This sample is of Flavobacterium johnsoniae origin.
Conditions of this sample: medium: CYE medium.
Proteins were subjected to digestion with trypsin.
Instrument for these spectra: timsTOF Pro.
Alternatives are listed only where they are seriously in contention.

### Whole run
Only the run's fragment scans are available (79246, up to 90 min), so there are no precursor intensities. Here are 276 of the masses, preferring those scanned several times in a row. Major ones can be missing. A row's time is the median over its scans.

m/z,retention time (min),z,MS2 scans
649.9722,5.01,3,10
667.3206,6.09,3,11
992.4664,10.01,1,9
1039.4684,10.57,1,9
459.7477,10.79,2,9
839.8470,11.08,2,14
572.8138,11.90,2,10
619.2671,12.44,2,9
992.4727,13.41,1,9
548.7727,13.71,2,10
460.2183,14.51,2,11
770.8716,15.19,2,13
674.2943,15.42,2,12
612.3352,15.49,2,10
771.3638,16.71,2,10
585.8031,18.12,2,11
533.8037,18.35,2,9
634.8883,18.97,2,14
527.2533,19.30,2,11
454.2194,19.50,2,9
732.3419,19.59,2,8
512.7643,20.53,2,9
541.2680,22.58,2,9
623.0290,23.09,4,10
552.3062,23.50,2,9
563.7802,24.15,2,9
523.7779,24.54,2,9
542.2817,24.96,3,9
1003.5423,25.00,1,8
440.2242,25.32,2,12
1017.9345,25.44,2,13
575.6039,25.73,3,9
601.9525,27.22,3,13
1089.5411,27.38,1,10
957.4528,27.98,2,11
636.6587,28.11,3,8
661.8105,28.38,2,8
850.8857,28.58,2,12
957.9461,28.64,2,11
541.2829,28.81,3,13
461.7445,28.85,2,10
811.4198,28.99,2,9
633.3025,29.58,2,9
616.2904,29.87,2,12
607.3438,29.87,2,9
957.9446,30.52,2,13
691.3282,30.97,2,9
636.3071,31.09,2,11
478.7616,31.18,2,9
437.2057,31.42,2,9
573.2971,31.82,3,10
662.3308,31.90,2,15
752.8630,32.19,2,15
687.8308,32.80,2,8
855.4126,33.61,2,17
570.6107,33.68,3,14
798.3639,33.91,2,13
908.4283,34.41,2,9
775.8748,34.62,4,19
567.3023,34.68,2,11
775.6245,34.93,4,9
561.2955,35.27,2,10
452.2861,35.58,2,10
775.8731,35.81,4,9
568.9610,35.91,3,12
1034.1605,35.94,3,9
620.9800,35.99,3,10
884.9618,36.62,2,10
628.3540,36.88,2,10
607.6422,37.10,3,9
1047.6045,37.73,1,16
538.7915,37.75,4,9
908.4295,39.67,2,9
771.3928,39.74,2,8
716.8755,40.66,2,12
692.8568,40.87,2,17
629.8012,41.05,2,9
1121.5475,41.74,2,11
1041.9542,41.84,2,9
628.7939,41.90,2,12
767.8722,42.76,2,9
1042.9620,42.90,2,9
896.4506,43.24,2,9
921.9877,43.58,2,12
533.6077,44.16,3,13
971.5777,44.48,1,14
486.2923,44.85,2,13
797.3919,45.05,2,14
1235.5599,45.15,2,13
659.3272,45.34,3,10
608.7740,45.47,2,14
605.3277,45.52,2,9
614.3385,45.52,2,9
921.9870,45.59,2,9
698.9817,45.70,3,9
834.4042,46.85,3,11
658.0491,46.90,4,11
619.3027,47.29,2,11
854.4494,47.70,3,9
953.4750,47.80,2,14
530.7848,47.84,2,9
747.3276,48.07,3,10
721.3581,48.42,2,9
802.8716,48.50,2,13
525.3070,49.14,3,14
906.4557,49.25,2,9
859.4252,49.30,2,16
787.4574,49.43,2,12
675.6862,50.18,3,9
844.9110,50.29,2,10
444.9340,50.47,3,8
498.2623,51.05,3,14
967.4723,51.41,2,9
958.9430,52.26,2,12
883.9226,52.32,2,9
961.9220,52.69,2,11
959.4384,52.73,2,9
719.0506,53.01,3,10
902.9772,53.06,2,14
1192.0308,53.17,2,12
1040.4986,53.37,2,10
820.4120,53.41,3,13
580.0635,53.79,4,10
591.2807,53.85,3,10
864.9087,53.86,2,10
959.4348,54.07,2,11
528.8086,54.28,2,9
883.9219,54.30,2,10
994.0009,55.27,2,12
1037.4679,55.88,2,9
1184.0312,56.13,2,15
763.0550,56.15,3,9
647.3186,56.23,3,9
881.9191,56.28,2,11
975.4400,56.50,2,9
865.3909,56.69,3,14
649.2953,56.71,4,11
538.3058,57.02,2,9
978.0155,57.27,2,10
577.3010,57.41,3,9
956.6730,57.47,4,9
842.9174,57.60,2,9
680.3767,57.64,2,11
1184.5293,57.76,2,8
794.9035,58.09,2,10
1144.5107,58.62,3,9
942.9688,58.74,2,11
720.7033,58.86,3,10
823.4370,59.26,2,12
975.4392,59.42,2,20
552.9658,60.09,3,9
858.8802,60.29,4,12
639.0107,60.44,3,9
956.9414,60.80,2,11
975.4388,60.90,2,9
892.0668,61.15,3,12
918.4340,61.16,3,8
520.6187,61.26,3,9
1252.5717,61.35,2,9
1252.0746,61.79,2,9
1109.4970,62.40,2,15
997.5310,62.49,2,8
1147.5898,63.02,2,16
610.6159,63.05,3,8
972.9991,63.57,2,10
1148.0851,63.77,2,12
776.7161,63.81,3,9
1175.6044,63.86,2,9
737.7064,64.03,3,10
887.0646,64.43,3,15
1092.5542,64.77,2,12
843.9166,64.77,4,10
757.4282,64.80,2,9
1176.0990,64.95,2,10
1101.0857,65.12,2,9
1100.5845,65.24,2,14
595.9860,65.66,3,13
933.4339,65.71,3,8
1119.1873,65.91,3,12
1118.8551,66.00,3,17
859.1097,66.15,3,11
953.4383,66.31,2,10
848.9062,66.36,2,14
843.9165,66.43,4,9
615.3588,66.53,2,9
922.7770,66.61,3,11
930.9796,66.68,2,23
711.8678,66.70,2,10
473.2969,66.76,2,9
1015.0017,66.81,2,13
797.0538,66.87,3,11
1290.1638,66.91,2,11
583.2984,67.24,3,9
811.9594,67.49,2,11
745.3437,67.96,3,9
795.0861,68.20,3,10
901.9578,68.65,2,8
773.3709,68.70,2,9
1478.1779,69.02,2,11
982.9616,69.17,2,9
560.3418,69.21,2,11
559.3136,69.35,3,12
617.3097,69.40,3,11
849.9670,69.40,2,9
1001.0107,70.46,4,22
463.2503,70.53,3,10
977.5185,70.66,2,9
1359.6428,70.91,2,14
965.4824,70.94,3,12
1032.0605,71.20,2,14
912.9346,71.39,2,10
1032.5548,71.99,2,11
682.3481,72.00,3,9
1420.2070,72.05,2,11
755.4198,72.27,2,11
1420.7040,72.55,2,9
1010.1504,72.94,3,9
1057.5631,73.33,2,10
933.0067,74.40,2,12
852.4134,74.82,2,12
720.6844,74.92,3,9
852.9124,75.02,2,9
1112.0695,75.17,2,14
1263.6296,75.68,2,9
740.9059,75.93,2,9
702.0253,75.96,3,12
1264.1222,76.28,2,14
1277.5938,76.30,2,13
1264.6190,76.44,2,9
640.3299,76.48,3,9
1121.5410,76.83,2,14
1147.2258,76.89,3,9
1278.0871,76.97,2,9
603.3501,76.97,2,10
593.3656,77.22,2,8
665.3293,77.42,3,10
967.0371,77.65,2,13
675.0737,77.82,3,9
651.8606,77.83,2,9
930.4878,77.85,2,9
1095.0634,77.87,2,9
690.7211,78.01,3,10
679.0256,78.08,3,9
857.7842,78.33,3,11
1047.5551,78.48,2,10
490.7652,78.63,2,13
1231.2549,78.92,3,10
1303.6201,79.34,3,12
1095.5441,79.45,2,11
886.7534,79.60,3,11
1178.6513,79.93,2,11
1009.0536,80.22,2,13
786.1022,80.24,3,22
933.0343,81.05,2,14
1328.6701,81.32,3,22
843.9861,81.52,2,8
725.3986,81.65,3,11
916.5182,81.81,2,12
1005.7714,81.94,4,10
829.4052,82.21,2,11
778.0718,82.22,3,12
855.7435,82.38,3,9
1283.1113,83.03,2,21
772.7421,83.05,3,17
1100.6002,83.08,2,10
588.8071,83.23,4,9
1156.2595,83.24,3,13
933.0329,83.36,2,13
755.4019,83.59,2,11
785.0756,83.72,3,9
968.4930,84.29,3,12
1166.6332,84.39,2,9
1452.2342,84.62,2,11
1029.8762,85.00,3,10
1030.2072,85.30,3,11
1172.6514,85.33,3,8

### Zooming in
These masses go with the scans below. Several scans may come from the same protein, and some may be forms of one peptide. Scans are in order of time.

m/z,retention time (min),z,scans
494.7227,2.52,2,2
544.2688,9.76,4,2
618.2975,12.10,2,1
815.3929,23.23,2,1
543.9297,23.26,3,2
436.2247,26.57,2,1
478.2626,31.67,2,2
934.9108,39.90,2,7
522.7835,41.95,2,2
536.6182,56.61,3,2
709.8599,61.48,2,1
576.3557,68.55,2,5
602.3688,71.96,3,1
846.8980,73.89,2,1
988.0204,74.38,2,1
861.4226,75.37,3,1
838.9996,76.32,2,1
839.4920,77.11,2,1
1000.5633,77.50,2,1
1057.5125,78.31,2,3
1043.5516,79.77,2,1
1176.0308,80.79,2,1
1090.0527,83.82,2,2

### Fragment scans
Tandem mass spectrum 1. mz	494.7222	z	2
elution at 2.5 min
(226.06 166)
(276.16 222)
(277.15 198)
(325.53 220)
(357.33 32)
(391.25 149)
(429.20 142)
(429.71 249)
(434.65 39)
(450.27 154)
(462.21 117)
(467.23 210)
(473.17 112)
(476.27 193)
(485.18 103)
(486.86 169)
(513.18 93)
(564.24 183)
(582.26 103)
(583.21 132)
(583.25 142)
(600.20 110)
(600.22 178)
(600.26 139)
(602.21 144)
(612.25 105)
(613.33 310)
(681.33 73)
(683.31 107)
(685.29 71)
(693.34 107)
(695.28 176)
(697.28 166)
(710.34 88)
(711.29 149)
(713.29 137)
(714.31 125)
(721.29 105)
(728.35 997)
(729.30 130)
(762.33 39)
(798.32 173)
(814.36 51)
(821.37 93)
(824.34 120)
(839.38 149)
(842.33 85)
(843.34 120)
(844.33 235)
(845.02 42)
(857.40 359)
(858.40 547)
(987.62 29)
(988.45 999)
Putative peptide: MEDHSLEK
Confidence: firm
Could also be: none close
Protein: Putative membrane protein (SAMN05444388_101250, A0A1M5G5D1)
Assigned peaks: 276.16 y_2, 429.20 y_7^2+, 467.23 internal HSLE, 476.27 y_4, 485.18 a_4, 513.18 b_4, 600.20 b_5, 613.33 y_5, 695.28 b_6-18, 710.34 y_6-18, 713.29 b_6, 728.35 y_6, 839.38 y_7-18, 842.33 b_7, 857.40 y_7

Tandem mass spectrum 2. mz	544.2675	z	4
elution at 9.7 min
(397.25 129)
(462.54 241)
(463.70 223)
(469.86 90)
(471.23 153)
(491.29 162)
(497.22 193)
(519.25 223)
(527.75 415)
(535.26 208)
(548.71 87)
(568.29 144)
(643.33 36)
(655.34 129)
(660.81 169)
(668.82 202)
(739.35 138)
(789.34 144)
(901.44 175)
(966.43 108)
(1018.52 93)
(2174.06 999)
Putative peptide: ANREPNRTDYEGGNVKPEK
Confidence: good
Could also be: none close
Protein: TonB-dependent receptor (Fjoh_1588, A5FJJ6)
Assigned peaks: 471.23 b_4, 519.25 b_9-17^2+, 527.75 b_9^2+, 568.29 b_5, 668.82 y_12^2+, 901.44 b_16^2+, 2174.06 precursor

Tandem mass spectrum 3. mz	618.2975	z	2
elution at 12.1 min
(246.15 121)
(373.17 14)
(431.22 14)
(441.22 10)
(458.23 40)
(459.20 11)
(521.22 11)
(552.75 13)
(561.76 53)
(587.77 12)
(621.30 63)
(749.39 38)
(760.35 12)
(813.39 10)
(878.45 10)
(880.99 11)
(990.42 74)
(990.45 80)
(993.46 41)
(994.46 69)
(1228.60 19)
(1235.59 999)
Putative peptide: LEDEKYPDAR
Confidence: firm
Could also be: none close
Protein: Glyceraldehyde-3-phosphate dehydrogenase (SAMN05444388_102659, A0A1M5JR67)
Assigned peaks: 246.15 y_2, 373.17 internal DEK, 458.23 y_4, 552.75 y_9-18^2+, 561.76 y_9^2+, 621.30 y_5, 749.39 y_6, 760.35 b_6-18, 878.45 y_7, 990.45 b_8, 993.46 y_8, 1235.59 precursor

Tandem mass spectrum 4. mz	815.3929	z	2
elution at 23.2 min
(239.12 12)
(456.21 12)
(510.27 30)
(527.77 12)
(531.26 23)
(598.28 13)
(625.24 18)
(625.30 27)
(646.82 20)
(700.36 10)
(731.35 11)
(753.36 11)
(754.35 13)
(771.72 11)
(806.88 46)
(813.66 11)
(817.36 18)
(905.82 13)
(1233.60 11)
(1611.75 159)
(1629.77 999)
Putative peptide: HTSAIDQFQANGANR
Confidence: good
Could also be: none close
Protein: RagB/SusD domain protein (Fjoh_0184, A5FNK0)
Assigned peaks: 239.12 b_2, 510.27 b_5, 531.26 y_5, 598.28 b_11-18^2+, 625.30 b_6, 753.36 b_7, 806.88 precursor-17^2+, 1233.60 y_11, 1629.77 precursor

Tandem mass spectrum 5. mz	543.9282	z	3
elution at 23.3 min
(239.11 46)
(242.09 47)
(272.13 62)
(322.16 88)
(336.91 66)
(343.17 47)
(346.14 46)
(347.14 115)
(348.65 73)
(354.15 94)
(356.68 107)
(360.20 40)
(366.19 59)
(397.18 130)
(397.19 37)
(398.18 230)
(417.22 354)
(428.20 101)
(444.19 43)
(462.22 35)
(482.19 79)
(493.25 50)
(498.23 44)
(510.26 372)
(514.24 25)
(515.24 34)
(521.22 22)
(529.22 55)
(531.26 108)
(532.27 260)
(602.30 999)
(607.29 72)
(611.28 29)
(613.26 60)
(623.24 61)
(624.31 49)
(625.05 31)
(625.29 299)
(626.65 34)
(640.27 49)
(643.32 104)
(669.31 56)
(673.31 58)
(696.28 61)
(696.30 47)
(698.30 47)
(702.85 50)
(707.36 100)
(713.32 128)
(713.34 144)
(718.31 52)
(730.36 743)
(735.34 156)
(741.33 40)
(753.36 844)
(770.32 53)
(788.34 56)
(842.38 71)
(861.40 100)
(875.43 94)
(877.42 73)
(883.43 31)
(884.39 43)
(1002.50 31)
The same neutral mass as scan 4, in a different charge state and at about the same time. Recurring here: that scan's b_2, b_5, b_6, b_7 and y_5.
Putative peptide: HTSAIDQFQANGANR
Confidence: firm
Could also be: none close
Protein: RagB/SusD domain protein (Fjoh_0184, A5FNK0)
Assigned peaks: 239.11 b_2, 272.13 y_2-17, 343.17 y_3-17, 360.20 y_3, 397.18 b_4, 417.22 y_4, 510.26 b_5, 514.24 y_5-17, 531.26 y_5, 602.30 y_6, 607.29 b_11^2+, 625.29 b_6, 713.34 y_7-17, 730.36 y_7, 735.34 b_7-18, 753.36 b_7, 877.42 y_8

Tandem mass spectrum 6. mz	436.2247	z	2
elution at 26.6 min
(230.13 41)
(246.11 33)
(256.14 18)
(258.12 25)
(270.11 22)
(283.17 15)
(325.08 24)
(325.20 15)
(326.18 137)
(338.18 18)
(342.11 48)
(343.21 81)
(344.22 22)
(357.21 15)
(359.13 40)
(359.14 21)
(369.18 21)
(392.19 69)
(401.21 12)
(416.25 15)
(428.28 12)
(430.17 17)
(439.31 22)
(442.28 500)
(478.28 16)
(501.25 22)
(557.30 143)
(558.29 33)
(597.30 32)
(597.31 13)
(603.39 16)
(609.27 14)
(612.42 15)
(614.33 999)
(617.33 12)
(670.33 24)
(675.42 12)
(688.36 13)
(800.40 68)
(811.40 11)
Putative peptide: AWGDVPAR
Confidence: firm
Could also be: none close
Protein: RagB/SusD domain protein (Fjoh_0184, A5FNK0)
Assigned peaks: 230.13 a_2, 258.12 b_2, 326.18 y_3-17, 343.21 y_3, 369.18 internal GDVP, 392.19 y_7-17^2+, 430.17 b_4, 442.28 y_4, 557.30 y_5, 597.30 y_6-17, 614.33 y_6, 800.40 y_7

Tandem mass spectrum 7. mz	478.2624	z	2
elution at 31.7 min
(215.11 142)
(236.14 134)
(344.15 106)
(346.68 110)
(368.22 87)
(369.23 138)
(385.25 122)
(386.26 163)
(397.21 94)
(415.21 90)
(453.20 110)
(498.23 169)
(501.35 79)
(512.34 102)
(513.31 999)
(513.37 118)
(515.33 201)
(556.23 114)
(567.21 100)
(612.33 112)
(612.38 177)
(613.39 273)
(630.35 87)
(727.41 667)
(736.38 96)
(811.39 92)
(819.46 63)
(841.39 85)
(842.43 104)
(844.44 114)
Putative peptide: LDDVGAPIR
Confidence: firm
Could also be: none close
Protein: TonB-dependent receptor (Fjoh_1588, A5FJJ6)
Assigned peaks: 344.15 b_3, 368.22 y_3-17, 385.25 y_3, 513.31 y_5, 612.38 y_6, 727.41 y_7, 842.43 y_8

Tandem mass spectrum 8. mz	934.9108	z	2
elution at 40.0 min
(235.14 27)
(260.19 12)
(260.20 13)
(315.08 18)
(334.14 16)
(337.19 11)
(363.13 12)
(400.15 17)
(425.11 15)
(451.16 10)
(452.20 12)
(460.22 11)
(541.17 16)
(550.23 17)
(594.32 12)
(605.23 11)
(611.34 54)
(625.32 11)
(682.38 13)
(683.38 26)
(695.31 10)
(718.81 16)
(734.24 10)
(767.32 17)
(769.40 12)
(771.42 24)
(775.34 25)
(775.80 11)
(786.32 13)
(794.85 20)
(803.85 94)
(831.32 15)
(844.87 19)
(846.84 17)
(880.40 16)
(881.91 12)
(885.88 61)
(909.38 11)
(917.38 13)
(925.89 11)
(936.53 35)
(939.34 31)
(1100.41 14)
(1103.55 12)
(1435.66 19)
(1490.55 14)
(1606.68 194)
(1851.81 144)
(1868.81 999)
Putative peptide: VYGNNGC[+57.0215]NGYSASYTLK as its M+1 isotope
Confidence: fair
Could also be: none close
Protein: DUF306 domain-containing protein (Fjoh_0275, A5FNB6), if the peptide is right
Assigned peaks: 594.32 y_5-17, 611.34 y_5, 682.38 y_6, 683.38 y_6 isotope, 769.40 y_7, 794.85 y_15-17^2+, 925.89 precursor-17^2+, 1103.55 y_10, 1490.55 b_14-17

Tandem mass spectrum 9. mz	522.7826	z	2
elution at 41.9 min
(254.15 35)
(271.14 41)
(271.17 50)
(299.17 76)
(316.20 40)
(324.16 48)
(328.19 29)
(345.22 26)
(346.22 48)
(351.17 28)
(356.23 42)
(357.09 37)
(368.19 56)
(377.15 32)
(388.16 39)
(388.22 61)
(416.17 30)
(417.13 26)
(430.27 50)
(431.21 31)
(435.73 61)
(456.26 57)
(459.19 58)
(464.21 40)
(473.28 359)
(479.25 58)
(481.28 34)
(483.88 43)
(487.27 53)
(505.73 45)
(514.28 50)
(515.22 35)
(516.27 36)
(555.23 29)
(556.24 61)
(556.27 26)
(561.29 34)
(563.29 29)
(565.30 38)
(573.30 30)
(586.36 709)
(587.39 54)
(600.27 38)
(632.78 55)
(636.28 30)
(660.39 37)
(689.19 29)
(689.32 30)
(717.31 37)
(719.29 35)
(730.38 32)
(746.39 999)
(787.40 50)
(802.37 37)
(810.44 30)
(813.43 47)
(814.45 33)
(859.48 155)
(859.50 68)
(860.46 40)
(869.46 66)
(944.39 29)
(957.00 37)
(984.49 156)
Putative peptide: ANIC[+57.0215]IQGIR
Confidence: firm
Could also be: none close
Protein: RagB/SusD domain protein (Fjoh_0184, A5FNK0)
Assigned peaks: 271.17 a_3, 299.17 b_3, 328.19 y_3-17, 388.16 internal NIC[+57.0215], 456.26 y_4-17, 473.28 y_4, 487.27 y_8^2+, 586.36 y_5, 746.39 y_6, 859.48 y_7

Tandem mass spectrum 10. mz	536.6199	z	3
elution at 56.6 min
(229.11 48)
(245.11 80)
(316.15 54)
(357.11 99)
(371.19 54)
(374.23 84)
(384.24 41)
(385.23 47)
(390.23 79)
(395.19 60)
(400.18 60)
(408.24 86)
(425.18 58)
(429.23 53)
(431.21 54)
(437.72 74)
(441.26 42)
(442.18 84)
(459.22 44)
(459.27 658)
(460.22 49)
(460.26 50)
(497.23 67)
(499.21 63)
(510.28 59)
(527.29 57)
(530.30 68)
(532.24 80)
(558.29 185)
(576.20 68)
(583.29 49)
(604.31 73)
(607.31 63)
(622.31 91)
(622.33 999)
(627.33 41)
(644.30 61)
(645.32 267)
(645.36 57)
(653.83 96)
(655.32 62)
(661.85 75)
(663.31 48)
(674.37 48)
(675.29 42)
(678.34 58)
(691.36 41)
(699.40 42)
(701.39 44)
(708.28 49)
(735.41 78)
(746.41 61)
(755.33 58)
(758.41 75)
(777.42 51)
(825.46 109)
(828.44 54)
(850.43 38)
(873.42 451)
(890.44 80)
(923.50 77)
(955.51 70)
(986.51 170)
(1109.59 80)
Putative peptide: KTDNVSLDIYGLNR
Confidence: firm
Could also be: none close
Protein: RagB/SusD domain protein (Fjoh_0184, A5FNK0)
Assigned peaks: 371.19 b_7-17^2+, 385.23 y_3-17, 429.23 internal SLDI, 442.18 b_4-17, 459.22 b_4, 459.27 y_4, 558.29 b_5, 622.33 y_5, 645.32 b_6, 735.41 y_6, 758.41 b_7, 850.43 y_7, 873.42 b_8, 986.51 b_9

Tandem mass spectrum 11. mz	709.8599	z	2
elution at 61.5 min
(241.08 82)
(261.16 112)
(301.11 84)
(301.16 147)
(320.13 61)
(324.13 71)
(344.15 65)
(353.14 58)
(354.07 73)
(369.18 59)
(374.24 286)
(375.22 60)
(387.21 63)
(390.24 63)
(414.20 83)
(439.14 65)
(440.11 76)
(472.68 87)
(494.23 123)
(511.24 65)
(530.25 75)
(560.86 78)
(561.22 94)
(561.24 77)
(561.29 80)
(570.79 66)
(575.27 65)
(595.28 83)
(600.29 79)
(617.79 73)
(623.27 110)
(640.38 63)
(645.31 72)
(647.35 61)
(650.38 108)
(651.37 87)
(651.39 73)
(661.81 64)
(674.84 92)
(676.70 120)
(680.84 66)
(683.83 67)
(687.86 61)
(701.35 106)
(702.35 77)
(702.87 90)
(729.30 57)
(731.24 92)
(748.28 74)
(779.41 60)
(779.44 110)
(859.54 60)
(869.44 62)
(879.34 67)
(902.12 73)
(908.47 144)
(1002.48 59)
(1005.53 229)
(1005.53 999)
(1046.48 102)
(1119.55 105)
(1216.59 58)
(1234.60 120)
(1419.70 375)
Putative peptide: ALDNPEEYILNK
Confidence: firm
Could also be: none close
Protein: Transcriptional regulator, MarR family with acetyltransferase activity (SAMN05444388_10775, A0A1M5QMD6)
Assigned peaks: 261.16 y_2, 374.24 y_3, 390.24 internal YIL, 414.20 b_4, 494.23 b_5-17, 511.24 b_5, 617.79 y_10^2+, 623.27 b_6-17, 650.38 y_5, 701.35 precursor-17^2+, 779.44 y_6, 908.47 y_7, 1005.53 y_8, 1119.55 y_9, 1216.59 y_10-18, 1234.60 y_10

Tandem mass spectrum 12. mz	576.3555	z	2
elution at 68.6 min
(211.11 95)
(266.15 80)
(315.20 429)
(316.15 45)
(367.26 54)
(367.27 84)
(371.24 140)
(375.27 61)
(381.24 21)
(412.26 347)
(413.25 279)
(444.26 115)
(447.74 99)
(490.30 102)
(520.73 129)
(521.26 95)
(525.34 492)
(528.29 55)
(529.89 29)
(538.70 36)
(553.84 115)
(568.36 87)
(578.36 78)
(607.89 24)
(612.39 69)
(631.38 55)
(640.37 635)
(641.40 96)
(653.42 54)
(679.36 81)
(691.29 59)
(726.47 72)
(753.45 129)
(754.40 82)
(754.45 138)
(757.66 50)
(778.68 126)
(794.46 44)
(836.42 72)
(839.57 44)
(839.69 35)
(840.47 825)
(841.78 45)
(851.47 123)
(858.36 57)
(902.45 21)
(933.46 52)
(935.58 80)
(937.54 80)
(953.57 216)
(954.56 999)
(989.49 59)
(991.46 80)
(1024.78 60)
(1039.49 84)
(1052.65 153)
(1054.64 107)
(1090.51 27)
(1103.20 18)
Putative peptide: VVLSLDLPPAK
Confidence: firm
Could also be: none close
Protein: Glyceraldehyde-3-phosphate dehydrogenase (SAMN05444388_102659, A0A1M5JR67)
Assigned peaks: 266.15 internal PPA, 315.20 y_3, 316.15 internal SLD, 381.24 b_4-18, 412.26 y_4, 525.34 y_5, 640.37 y_6, 753.45 y_7, 840.47 y_8, 953.57 y_9, 1052.65 y_10

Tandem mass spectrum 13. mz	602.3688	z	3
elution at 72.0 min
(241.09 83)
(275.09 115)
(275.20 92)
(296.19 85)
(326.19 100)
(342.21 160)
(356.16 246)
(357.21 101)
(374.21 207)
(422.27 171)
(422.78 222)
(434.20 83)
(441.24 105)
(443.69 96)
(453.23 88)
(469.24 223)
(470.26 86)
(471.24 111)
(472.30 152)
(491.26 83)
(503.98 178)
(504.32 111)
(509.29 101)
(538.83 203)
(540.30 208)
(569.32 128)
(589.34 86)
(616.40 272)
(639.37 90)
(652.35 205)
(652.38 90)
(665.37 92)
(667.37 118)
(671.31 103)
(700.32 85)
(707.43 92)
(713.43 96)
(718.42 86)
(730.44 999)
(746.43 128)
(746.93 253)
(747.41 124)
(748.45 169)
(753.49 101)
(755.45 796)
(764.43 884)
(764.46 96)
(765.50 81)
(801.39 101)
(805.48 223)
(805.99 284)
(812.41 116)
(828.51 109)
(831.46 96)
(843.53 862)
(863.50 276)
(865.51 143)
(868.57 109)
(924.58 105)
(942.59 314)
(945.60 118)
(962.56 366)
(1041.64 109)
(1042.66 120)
Putative peptide: VPVPNGSLVVLNLEVKK
Confidence: good
Could also be: none close
Protein: Glyceraldehyde-3-phosphate dehydrogenase (SAMN05444388_102659, A0A1M5JR67)
Assigned peaks: 296.19 b_3, 357.21 y_6-17^2+, 422.27 y_7^2+, 469.24 internal PNGSL, 470.26 internal LNLE, 616.40 y_5, 713.43 y_6-17, 730.44 y_6, 746.43 b_8-18, 746.93 y_14-17^2+, 747.41 b_8-17, 755.45 y_14^2+, 764.43 b_8, 843.53 y_7, 863.50 b_9, 924.58 y_8-18, 942.59 y_8, 962.56 b_10

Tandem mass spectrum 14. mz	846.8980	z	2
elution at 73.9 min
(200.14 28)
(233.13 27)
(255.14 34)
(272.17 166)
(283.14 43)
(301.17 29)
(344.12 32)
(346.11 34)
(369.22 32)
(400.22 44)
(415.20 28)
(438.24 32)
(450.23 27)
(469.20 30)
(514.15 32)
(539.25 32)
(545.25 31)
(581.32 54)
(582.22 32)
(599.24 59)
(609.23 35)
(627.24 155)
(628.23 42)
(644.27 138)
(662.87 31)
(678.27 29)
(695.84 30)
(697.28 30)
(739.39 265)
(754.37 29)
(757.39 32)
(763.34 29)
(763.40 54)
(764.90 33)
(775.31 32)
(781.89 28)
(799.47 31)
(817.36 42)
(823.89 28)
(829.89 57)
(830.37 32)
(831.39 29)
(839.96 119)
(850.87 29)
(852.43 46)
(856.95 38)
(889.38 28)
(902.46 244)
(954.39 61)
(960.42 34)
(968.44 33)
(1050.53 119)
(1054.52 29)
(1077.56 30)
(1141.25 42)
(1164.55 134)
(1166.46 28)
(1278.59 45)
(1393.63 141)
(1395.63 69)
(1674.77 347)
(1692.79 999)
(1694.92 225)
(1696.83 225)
Putative peptide: WLDNDFYGTTFSVK
Confidence: firm
Could also be: none close
Protein: TonB-dependent receptor (Fjoh_1588, A5FJJ6)
Assigned peaks: 272.17 a_2, 415.20 b_3, 581.32 y_5, 627.24 b_5-17, 644.27 b_5, 739.39 y_7, 902.46 y_8, 954.39 b_7, 1164.55 y_10, 1278.59 y_11, 1393.63 y_12, 1692.79 precursor

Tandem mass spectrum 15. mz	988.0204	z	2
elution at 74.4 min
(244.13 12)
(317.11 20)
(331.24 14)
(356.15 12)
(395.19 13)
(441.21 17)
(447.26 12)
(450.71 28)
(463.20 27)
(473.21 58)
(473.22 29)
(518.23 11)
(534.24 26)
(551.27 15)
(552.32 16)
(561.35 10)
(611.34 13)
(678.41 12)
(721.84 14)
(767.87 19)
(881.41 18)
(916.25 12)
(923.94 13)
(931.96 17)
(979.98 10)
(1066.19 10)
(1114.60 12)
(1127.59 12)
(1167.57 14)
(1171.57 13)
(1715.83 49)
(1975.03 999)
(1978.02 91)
Putative peptide: RSNDPELSVPAMYALALK
Confidence: tentative
Could also be: none close
Protein: RagB/SusD domain protein (Fjoh_0184, A5FNK0), if the peptide is right
Assigned peaks: 331.24 y_3, 473.21 b_4, 678.41 y_6, 721.84 b_13-18^2+, 881.41 b_8-18, 1715.83 b_16, 1975.03 precursor

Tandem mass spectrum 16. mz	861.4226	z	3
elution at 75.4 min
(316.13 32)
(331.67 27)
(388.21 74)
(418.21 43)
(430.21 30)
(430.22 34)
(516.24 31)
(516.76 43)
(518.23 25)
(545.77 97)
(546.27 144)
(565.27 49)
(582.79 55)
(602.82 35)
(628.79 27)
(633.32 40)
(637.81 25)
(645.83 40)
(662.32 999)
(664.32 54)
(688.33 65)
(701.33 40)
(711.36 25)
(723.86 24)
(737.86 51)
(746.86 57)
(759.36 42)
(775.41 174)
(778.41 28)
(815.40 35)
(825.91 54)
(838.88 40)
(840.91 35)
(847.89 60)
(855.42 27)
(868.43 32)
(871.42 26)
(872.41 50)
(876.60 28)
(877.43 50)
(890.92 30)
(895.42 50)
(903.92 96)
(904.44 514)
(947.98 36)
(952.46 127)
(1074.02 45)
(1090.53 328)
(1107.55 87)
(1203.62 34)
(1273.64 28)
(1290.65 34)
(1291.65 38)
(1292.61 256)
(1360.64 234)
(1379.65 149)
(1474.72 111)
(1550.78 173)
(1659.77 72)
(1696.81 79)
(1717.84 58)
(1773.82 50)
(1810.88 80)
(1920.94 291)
Putative peptide: KYNQEITTAGGESLWELPFADGR
Confidence: good
Could also be: none close
Protein: RagB/SusD domain protein (Fjoh_0184, A5FNK0)
Assigned peaks: 316.13 internal WE, 331.67 y_6^2+, 388.21 y_7^2+, 418.21 y_4, 430.22 b_7-18^2+, 516.76 b_9-17^2+, 545.77 y_9^2+, 565.27 y_5, 637.81 b_12-18^2+, 645.83 y_11^2+, 662.32 y_6, 737.86 b_14-18^2+, 746.86 b_14^2+, 759.36 b_6-17, 775.41 y_7, 855.42 precursor-18^3+, 877.43 b_7, 895.42 b_16-18^2+, 903.92 y_17^2+, 904.44 y_8, 952.46 b_17-17^2+, 1074.02 b_19-18^2+, 1090.53 y_9, 1203.62 y_10, 1273.64 y_11-17, 1290.65 y_11, 1291.65 y_11 isotope, 1292.61 b_12, 1379.65 b_13, 1474.72 b_14-18, 1920.94 b_17

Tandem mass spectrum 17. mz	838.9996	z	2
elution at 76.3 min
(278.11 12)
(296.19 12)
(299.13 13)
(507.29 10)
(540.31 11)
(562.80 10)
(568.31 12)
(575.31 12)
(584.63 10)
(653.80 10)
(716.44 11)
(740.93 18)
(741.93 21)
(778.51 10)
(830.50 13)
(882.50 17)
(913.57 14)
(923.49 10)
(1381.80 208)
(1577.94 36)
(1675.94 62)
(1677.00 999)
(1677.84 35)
Putative peptide: VPVPNGSLVVLNLEVK
Confidence: good
Could also be: none close
Protein: Glyceraldehyde-3-phosphate dehydrogenase (SAMN05444388_102659, A0A1M5JR67)
Assigned peaks: 296.19 b_3, 507.29 b_5, 740.93 y_14^2+, 830.50 precursor-17^2+, 913.57 y_8, 1381.80 y_13, 1577.94 y_15, 1677.00 precursor

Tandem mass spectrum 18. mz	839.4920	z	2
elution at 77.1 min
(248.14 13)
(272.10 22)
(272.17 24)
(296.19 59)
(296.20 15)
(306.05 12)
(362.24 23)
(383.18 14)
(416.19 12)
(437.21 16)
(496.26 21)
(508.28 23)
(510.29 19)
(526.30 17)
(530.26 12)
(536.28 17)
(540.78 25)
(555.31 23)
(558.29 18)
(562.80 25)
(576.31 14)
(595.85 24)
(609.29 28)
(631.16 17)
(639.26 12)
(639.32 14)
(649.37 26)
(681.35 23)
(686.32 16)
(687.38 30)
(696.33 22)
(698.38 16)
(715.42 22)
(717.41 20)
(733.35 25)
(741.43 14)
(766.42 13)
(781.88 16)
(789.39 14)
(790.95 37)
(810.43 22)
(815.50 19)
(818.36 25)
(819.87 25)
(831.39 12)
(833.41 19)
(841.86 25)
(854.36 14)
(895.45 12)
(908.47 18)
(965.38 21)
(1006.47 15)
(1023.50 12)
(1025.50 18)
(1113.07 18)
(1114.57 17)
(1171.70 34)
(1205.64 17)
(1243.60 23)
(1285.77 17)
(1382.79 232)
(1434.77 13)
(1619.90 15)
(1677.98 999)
Putative peptide: no reliable match

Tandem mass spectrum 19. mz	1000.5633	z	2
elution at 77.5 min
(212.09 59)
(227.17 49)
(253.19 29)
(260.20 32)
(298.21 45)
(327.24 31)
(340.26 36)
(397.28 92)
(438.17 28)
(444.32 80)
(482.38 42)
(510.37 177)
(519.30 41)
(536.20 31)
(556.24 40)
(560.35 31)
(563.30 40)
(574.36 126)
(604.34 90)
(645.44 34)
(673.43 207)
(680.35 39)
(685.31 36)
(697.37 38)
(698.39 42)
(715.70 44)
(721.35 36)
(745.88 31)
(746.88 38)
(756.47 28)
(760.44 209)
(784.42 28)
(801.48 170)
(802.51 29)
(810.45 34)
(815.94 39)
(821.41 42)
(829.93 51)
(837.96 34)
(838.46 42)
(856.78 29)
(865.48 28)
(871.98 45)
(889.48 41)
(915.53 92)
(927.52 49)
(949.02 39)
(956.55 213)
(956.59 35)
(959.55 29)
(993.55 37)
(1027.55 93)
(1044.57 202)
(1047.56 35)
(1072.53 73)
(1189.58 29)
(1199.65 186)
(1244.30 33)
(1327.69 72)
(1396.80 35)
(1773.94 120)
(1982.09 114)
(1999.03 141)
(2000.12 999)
Putative peptide: ILVALYQNEPVGVC[+57.0215]ALIK
Confidence: firm
Could also be: none close
Protein: Transcriptional regulator, MarR family with acetyltransferase activity (SAMN05444388_10775, A0A1M5QMD6)
Assigned peaks: 227.17 b_2, 260.20 y_2, 397.28 b_4, 444.32 y_4, 510.37 b_5, 604.34 y_5, 645.44 a_6, 673.43 b_6, 745.88 y_13^2+, 760.44 y_7, 801.48 b_7, 837.96 y_15^2+, 838.46 y_15^2+ isotope, 915.53 b_8, 956.55 y_9, 1027.55 b_9-17, 1044.57 b_9, 1199.65 y_11, 1327.69 y_12, 1396.80 b_13, 1773.94 y_16, 2000.12 precursor

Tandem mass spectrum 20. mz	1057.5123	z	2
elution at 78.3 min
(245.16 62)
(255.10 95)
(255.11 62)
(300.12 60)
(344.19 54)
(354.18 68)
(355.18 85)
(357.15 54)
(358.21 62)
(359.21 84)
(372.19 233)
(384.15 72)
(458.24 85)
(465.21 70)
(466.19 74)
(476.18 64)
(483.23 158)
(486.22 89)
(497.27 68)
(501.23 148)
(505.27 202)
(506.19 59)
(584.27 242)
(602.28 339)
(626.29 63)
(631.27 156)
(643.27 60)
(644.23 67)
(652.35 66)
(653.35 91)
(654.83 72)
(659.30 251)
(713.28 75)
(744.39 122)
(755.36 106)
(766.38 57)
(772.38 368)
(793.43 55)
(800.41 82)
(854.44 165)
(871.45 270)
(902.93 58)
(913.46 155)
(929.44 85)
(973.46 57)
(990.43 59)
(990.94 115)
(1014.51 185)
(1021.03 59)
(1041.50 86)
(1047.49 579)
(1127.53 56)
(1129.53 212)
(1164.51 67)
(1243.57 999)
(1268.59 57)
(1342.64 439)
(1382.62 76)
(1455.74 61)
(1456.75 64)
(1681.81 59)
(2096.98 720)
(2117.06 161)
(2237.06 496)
Putative peptide: ANSVETGLVNDTFNFFNPK
Confidence: firm
Could also be: none close
Protein: TonB-dependent receptor (Fjoh_1588, A5FJJ6)
Assigned peaks: 255.10 b_3-18, 354.18 b_4-18, 358.21 y_3, 372.19 b_4, 483.23 b_5-18, 501.23 b_5, 505.27 y_4, 584.27 b_6-18, 602.28 b_6, 652.35 y_5, 659.30 b_7, 744.39 a_8, 755.36 b_8-17, 766.38 y_6, 772.38 b_8, 854.44 b_9-17, 871.45 b_9, 913.46 y_7, 1014.51 y_8, 1129.53 y_9, 1243.57 y_10, 1342.64 y_11, 1455.74 y_12, 1456.75 y_12 isotope

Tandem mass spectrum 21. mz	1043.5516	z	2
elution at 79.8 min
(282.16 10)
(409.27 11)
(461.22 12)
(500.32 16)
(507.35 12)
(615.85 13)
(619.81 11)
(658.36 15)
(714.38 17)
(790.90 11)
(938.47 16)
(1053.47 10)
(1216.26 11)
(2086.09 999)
Putative peptide: VISDLWYDKSIEMVLFK
Confidence: tentative
Could also be: none close
Protein: Glyceraldehyde-3-phosphate dehydrogenase (SAMN05444388_102659, A0A1M5JR67), if the peptide is right
Assigned peaks: 714.38 b_6, 2086.09 precursor

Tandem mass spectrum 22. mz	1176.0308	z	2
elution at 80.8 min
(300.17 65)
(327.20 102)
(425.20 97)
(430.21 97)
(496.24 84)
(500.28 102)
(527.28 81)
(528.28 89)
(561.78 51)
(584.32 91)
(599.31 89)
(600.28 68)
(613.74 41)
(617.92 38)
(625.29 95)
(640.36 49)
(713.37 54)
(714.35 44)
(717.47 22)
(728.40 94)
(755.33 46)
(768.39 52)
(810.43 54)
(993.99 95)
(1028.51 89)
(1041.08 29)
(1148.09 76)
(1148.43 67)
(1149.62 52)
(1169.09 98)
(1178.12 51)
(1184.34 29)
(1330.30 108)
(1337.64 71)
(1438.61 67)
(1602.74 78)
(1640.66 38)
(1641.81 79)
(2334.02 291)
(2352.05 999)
Putative peptide: ALNVEWISNYFEMEEADYK
Confidence: good
Could also be: none close
Protein: Transcriptional regulator, MarR family with acetyltransferase activity (SAMN05444388_10775, A0A1M5QMD6)
Assigned peaks: 425.20 y_3, 496.24 y_4, 527.28 b_5, 625.29 y_5, 713.37 b_6, 1337.64 b_11, 1438.61 y_11

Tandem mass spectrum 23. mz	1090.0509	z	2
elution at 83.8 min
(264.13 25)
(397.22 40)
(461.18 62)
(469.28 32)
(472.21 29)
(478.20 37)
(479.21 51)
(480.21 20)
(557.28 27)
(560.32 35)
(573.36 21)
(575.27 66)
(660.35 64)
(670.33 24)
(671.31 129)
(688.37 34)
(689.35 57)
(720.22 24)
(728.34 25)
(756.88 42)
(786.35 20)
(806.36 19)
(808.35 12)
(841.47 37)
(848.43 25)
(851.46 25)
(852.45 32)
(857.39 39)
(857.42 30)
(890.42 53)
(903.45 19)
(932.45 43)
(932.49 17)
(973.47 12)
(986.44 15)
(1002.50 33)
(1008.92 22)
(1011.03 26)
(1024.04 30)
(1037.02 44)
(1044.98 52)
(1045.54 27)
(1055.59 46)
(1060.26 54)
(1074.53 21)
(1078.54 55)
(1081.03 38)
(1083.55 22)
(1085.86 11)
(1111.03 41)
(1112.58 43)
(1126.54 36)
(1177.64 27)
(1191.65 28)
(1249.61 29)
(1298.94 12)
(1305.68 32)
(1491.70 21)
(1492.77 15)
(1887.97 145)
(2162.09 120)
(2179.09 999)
Putative peptide: QYWPIWQVFIDGSNGQLK
Confidence: good
Could also be: none close
Protein: RagB/SusD domain protein (Fjoh_0184, A5FNK0)
Assigned peaks: 264.13 a_2, 461.18 b_3-17, 478.20 b_3, 575.27 b_4, 670.33 b_5-18, 671.31 b_5-17, 851.46 y_15^2+, 857.39 b_6-17, 1002.50 b_7, 1078.54 y_10, 1081.03 precursor-18^2+, 1083.55 b_8-18, 1177.64 y_11, 1305.68 y_12, 1887.97 y_16

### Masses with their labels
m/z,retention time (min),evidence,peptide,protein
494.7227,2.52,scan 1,MEDHSLEK,Putative membrane protein (A0A1M5G5D1)
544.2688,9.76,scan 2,ANREPNRTDYEGGNVKPEK,TonB-dependent receptor (A5FJJ6)
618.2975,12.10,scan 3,LEDEKYPDAR,Glyceraldehyde-3-phosphate dehydrogenase (A0A1M5JR67)
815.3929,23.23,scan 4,HTSAIDQFQANGANR,RagB/SusD domain protein (A5FNK0)
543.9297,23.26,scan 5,HTSAIDQFQANGANR,RagB/SusD domain protein (A5FNK0)
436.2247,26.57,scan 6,AWGDVPAR,RagB/SusD domain protein (A5FNK0)
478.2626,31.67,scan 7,LDDVGAPIR,TonB-dependent receptor (A5FJJ6)
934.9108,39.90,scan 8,VYGNNGC[+57.0215]NGYSASYTLK as its M+1 isotope (uncertain),"DUF306 domain-containing protein (A5FNB6), if the peptide is right"
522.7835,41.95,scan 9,ANIC[+57.0215]IQGIR,RagB/SusD domain protein (A5FNK0)
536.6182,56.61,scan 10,KTDNVSLDIYGLNR,RagB/SusD domain protein (A5FNK0)
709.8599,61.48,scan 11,ALDNPEEYILNK,"Transcriptional regulator, MarR family with acetyltransferase activity (A0A1M5QMD6)"
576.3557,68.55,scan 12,VVLSLDLPPAK,Glyceraldehyde-3-phosphate dehydrogenase (A0A1M5JR67)
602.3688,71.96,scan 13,VPVPNGSLVVLNLEVKK,Glyceraldehyde-3-phosphate dehydrogenase (A0A1M5JR67)
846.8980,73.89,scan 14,WLDNDFYGTTFSVK,TonB-dependent receptor (A5FJJ6)
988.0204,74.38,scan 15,RSNDPELSVPAMYALALK (uncertain),"RagB/SusD domain protein (A5FNK0), if the peptide is right"
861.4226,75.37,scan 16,KYNQEITTAGGESLWELPFADGR,RagB/SusD domain protein (A5FNK0)
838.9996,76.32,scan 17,VPVPNGSLVVLNLEVK,Glyceraldehyde-3-phosphate dehydrogenase (A0A1M5JR67)
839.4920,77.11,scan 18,unassigned,-
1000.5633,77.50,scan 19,ILVALYQNEPVGVC[+57.0215]ALIK,"Transcriptional regulator, MarR family with acetyltransferase activity (A0A1M5QMD6)"
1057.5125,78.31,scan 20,ANSVETGLVNDTFNFFNPK,TonB-dependent receptor (A5FJJ6)
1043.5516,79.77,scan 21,VISDLWYDKSIEMVLFK (uncertain),"Glyceraldehyde-3-phosphate dehydrogenase (A0A1M5JR67), if the peptide is right"
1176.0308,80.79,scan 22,ALNVEWISNYFEMEEADYK,"Transcriptional regulator, MarR family with acetyltransferase activity (A0A1M5QMD6)"
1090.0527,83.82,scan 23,QYWPIWQVFIDGSNGQLK,RagB/SusD domain protein (A5FNK0)

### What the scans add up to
- Scans 2, 7, 14 and 20: 4 peptides of TonB-dependent receptor (Fjoh_1588, A5FJJ6). These scans cover residues 363-376, 455-473, 493-511 and 547-555 of its 716 residues.
- Scans 3, 12, 13 and 17: 4 peptides of Glyceraldehyde-3-phosphate dehydrogenase (SAMN05444388_102659, A0A1M5JR67). These scans cover residues 80-90, 102-111 and 374-390 of its 482 residues. Scan 21 may belong here too.
- Scans 4, 5, 6, 9, 10, 16 and 23: 6 peptides of RagB/SusD domain protein (Fjoh_0184, A5FNK0). These scans cover residues 122-130, 162-169, 286-308, 319-333, 529-542 and 582-599 of its 604 residues. Scan 15 may belong here too.
- Scans 11, 19 and 22: 3 peptides of Transcriptional regulator, MarR family with acetyltransferase activity (SAMN05444388_10775, A0A1M5QMD6). These scans cover residues 179-209 and 213-230 of its 294 residues.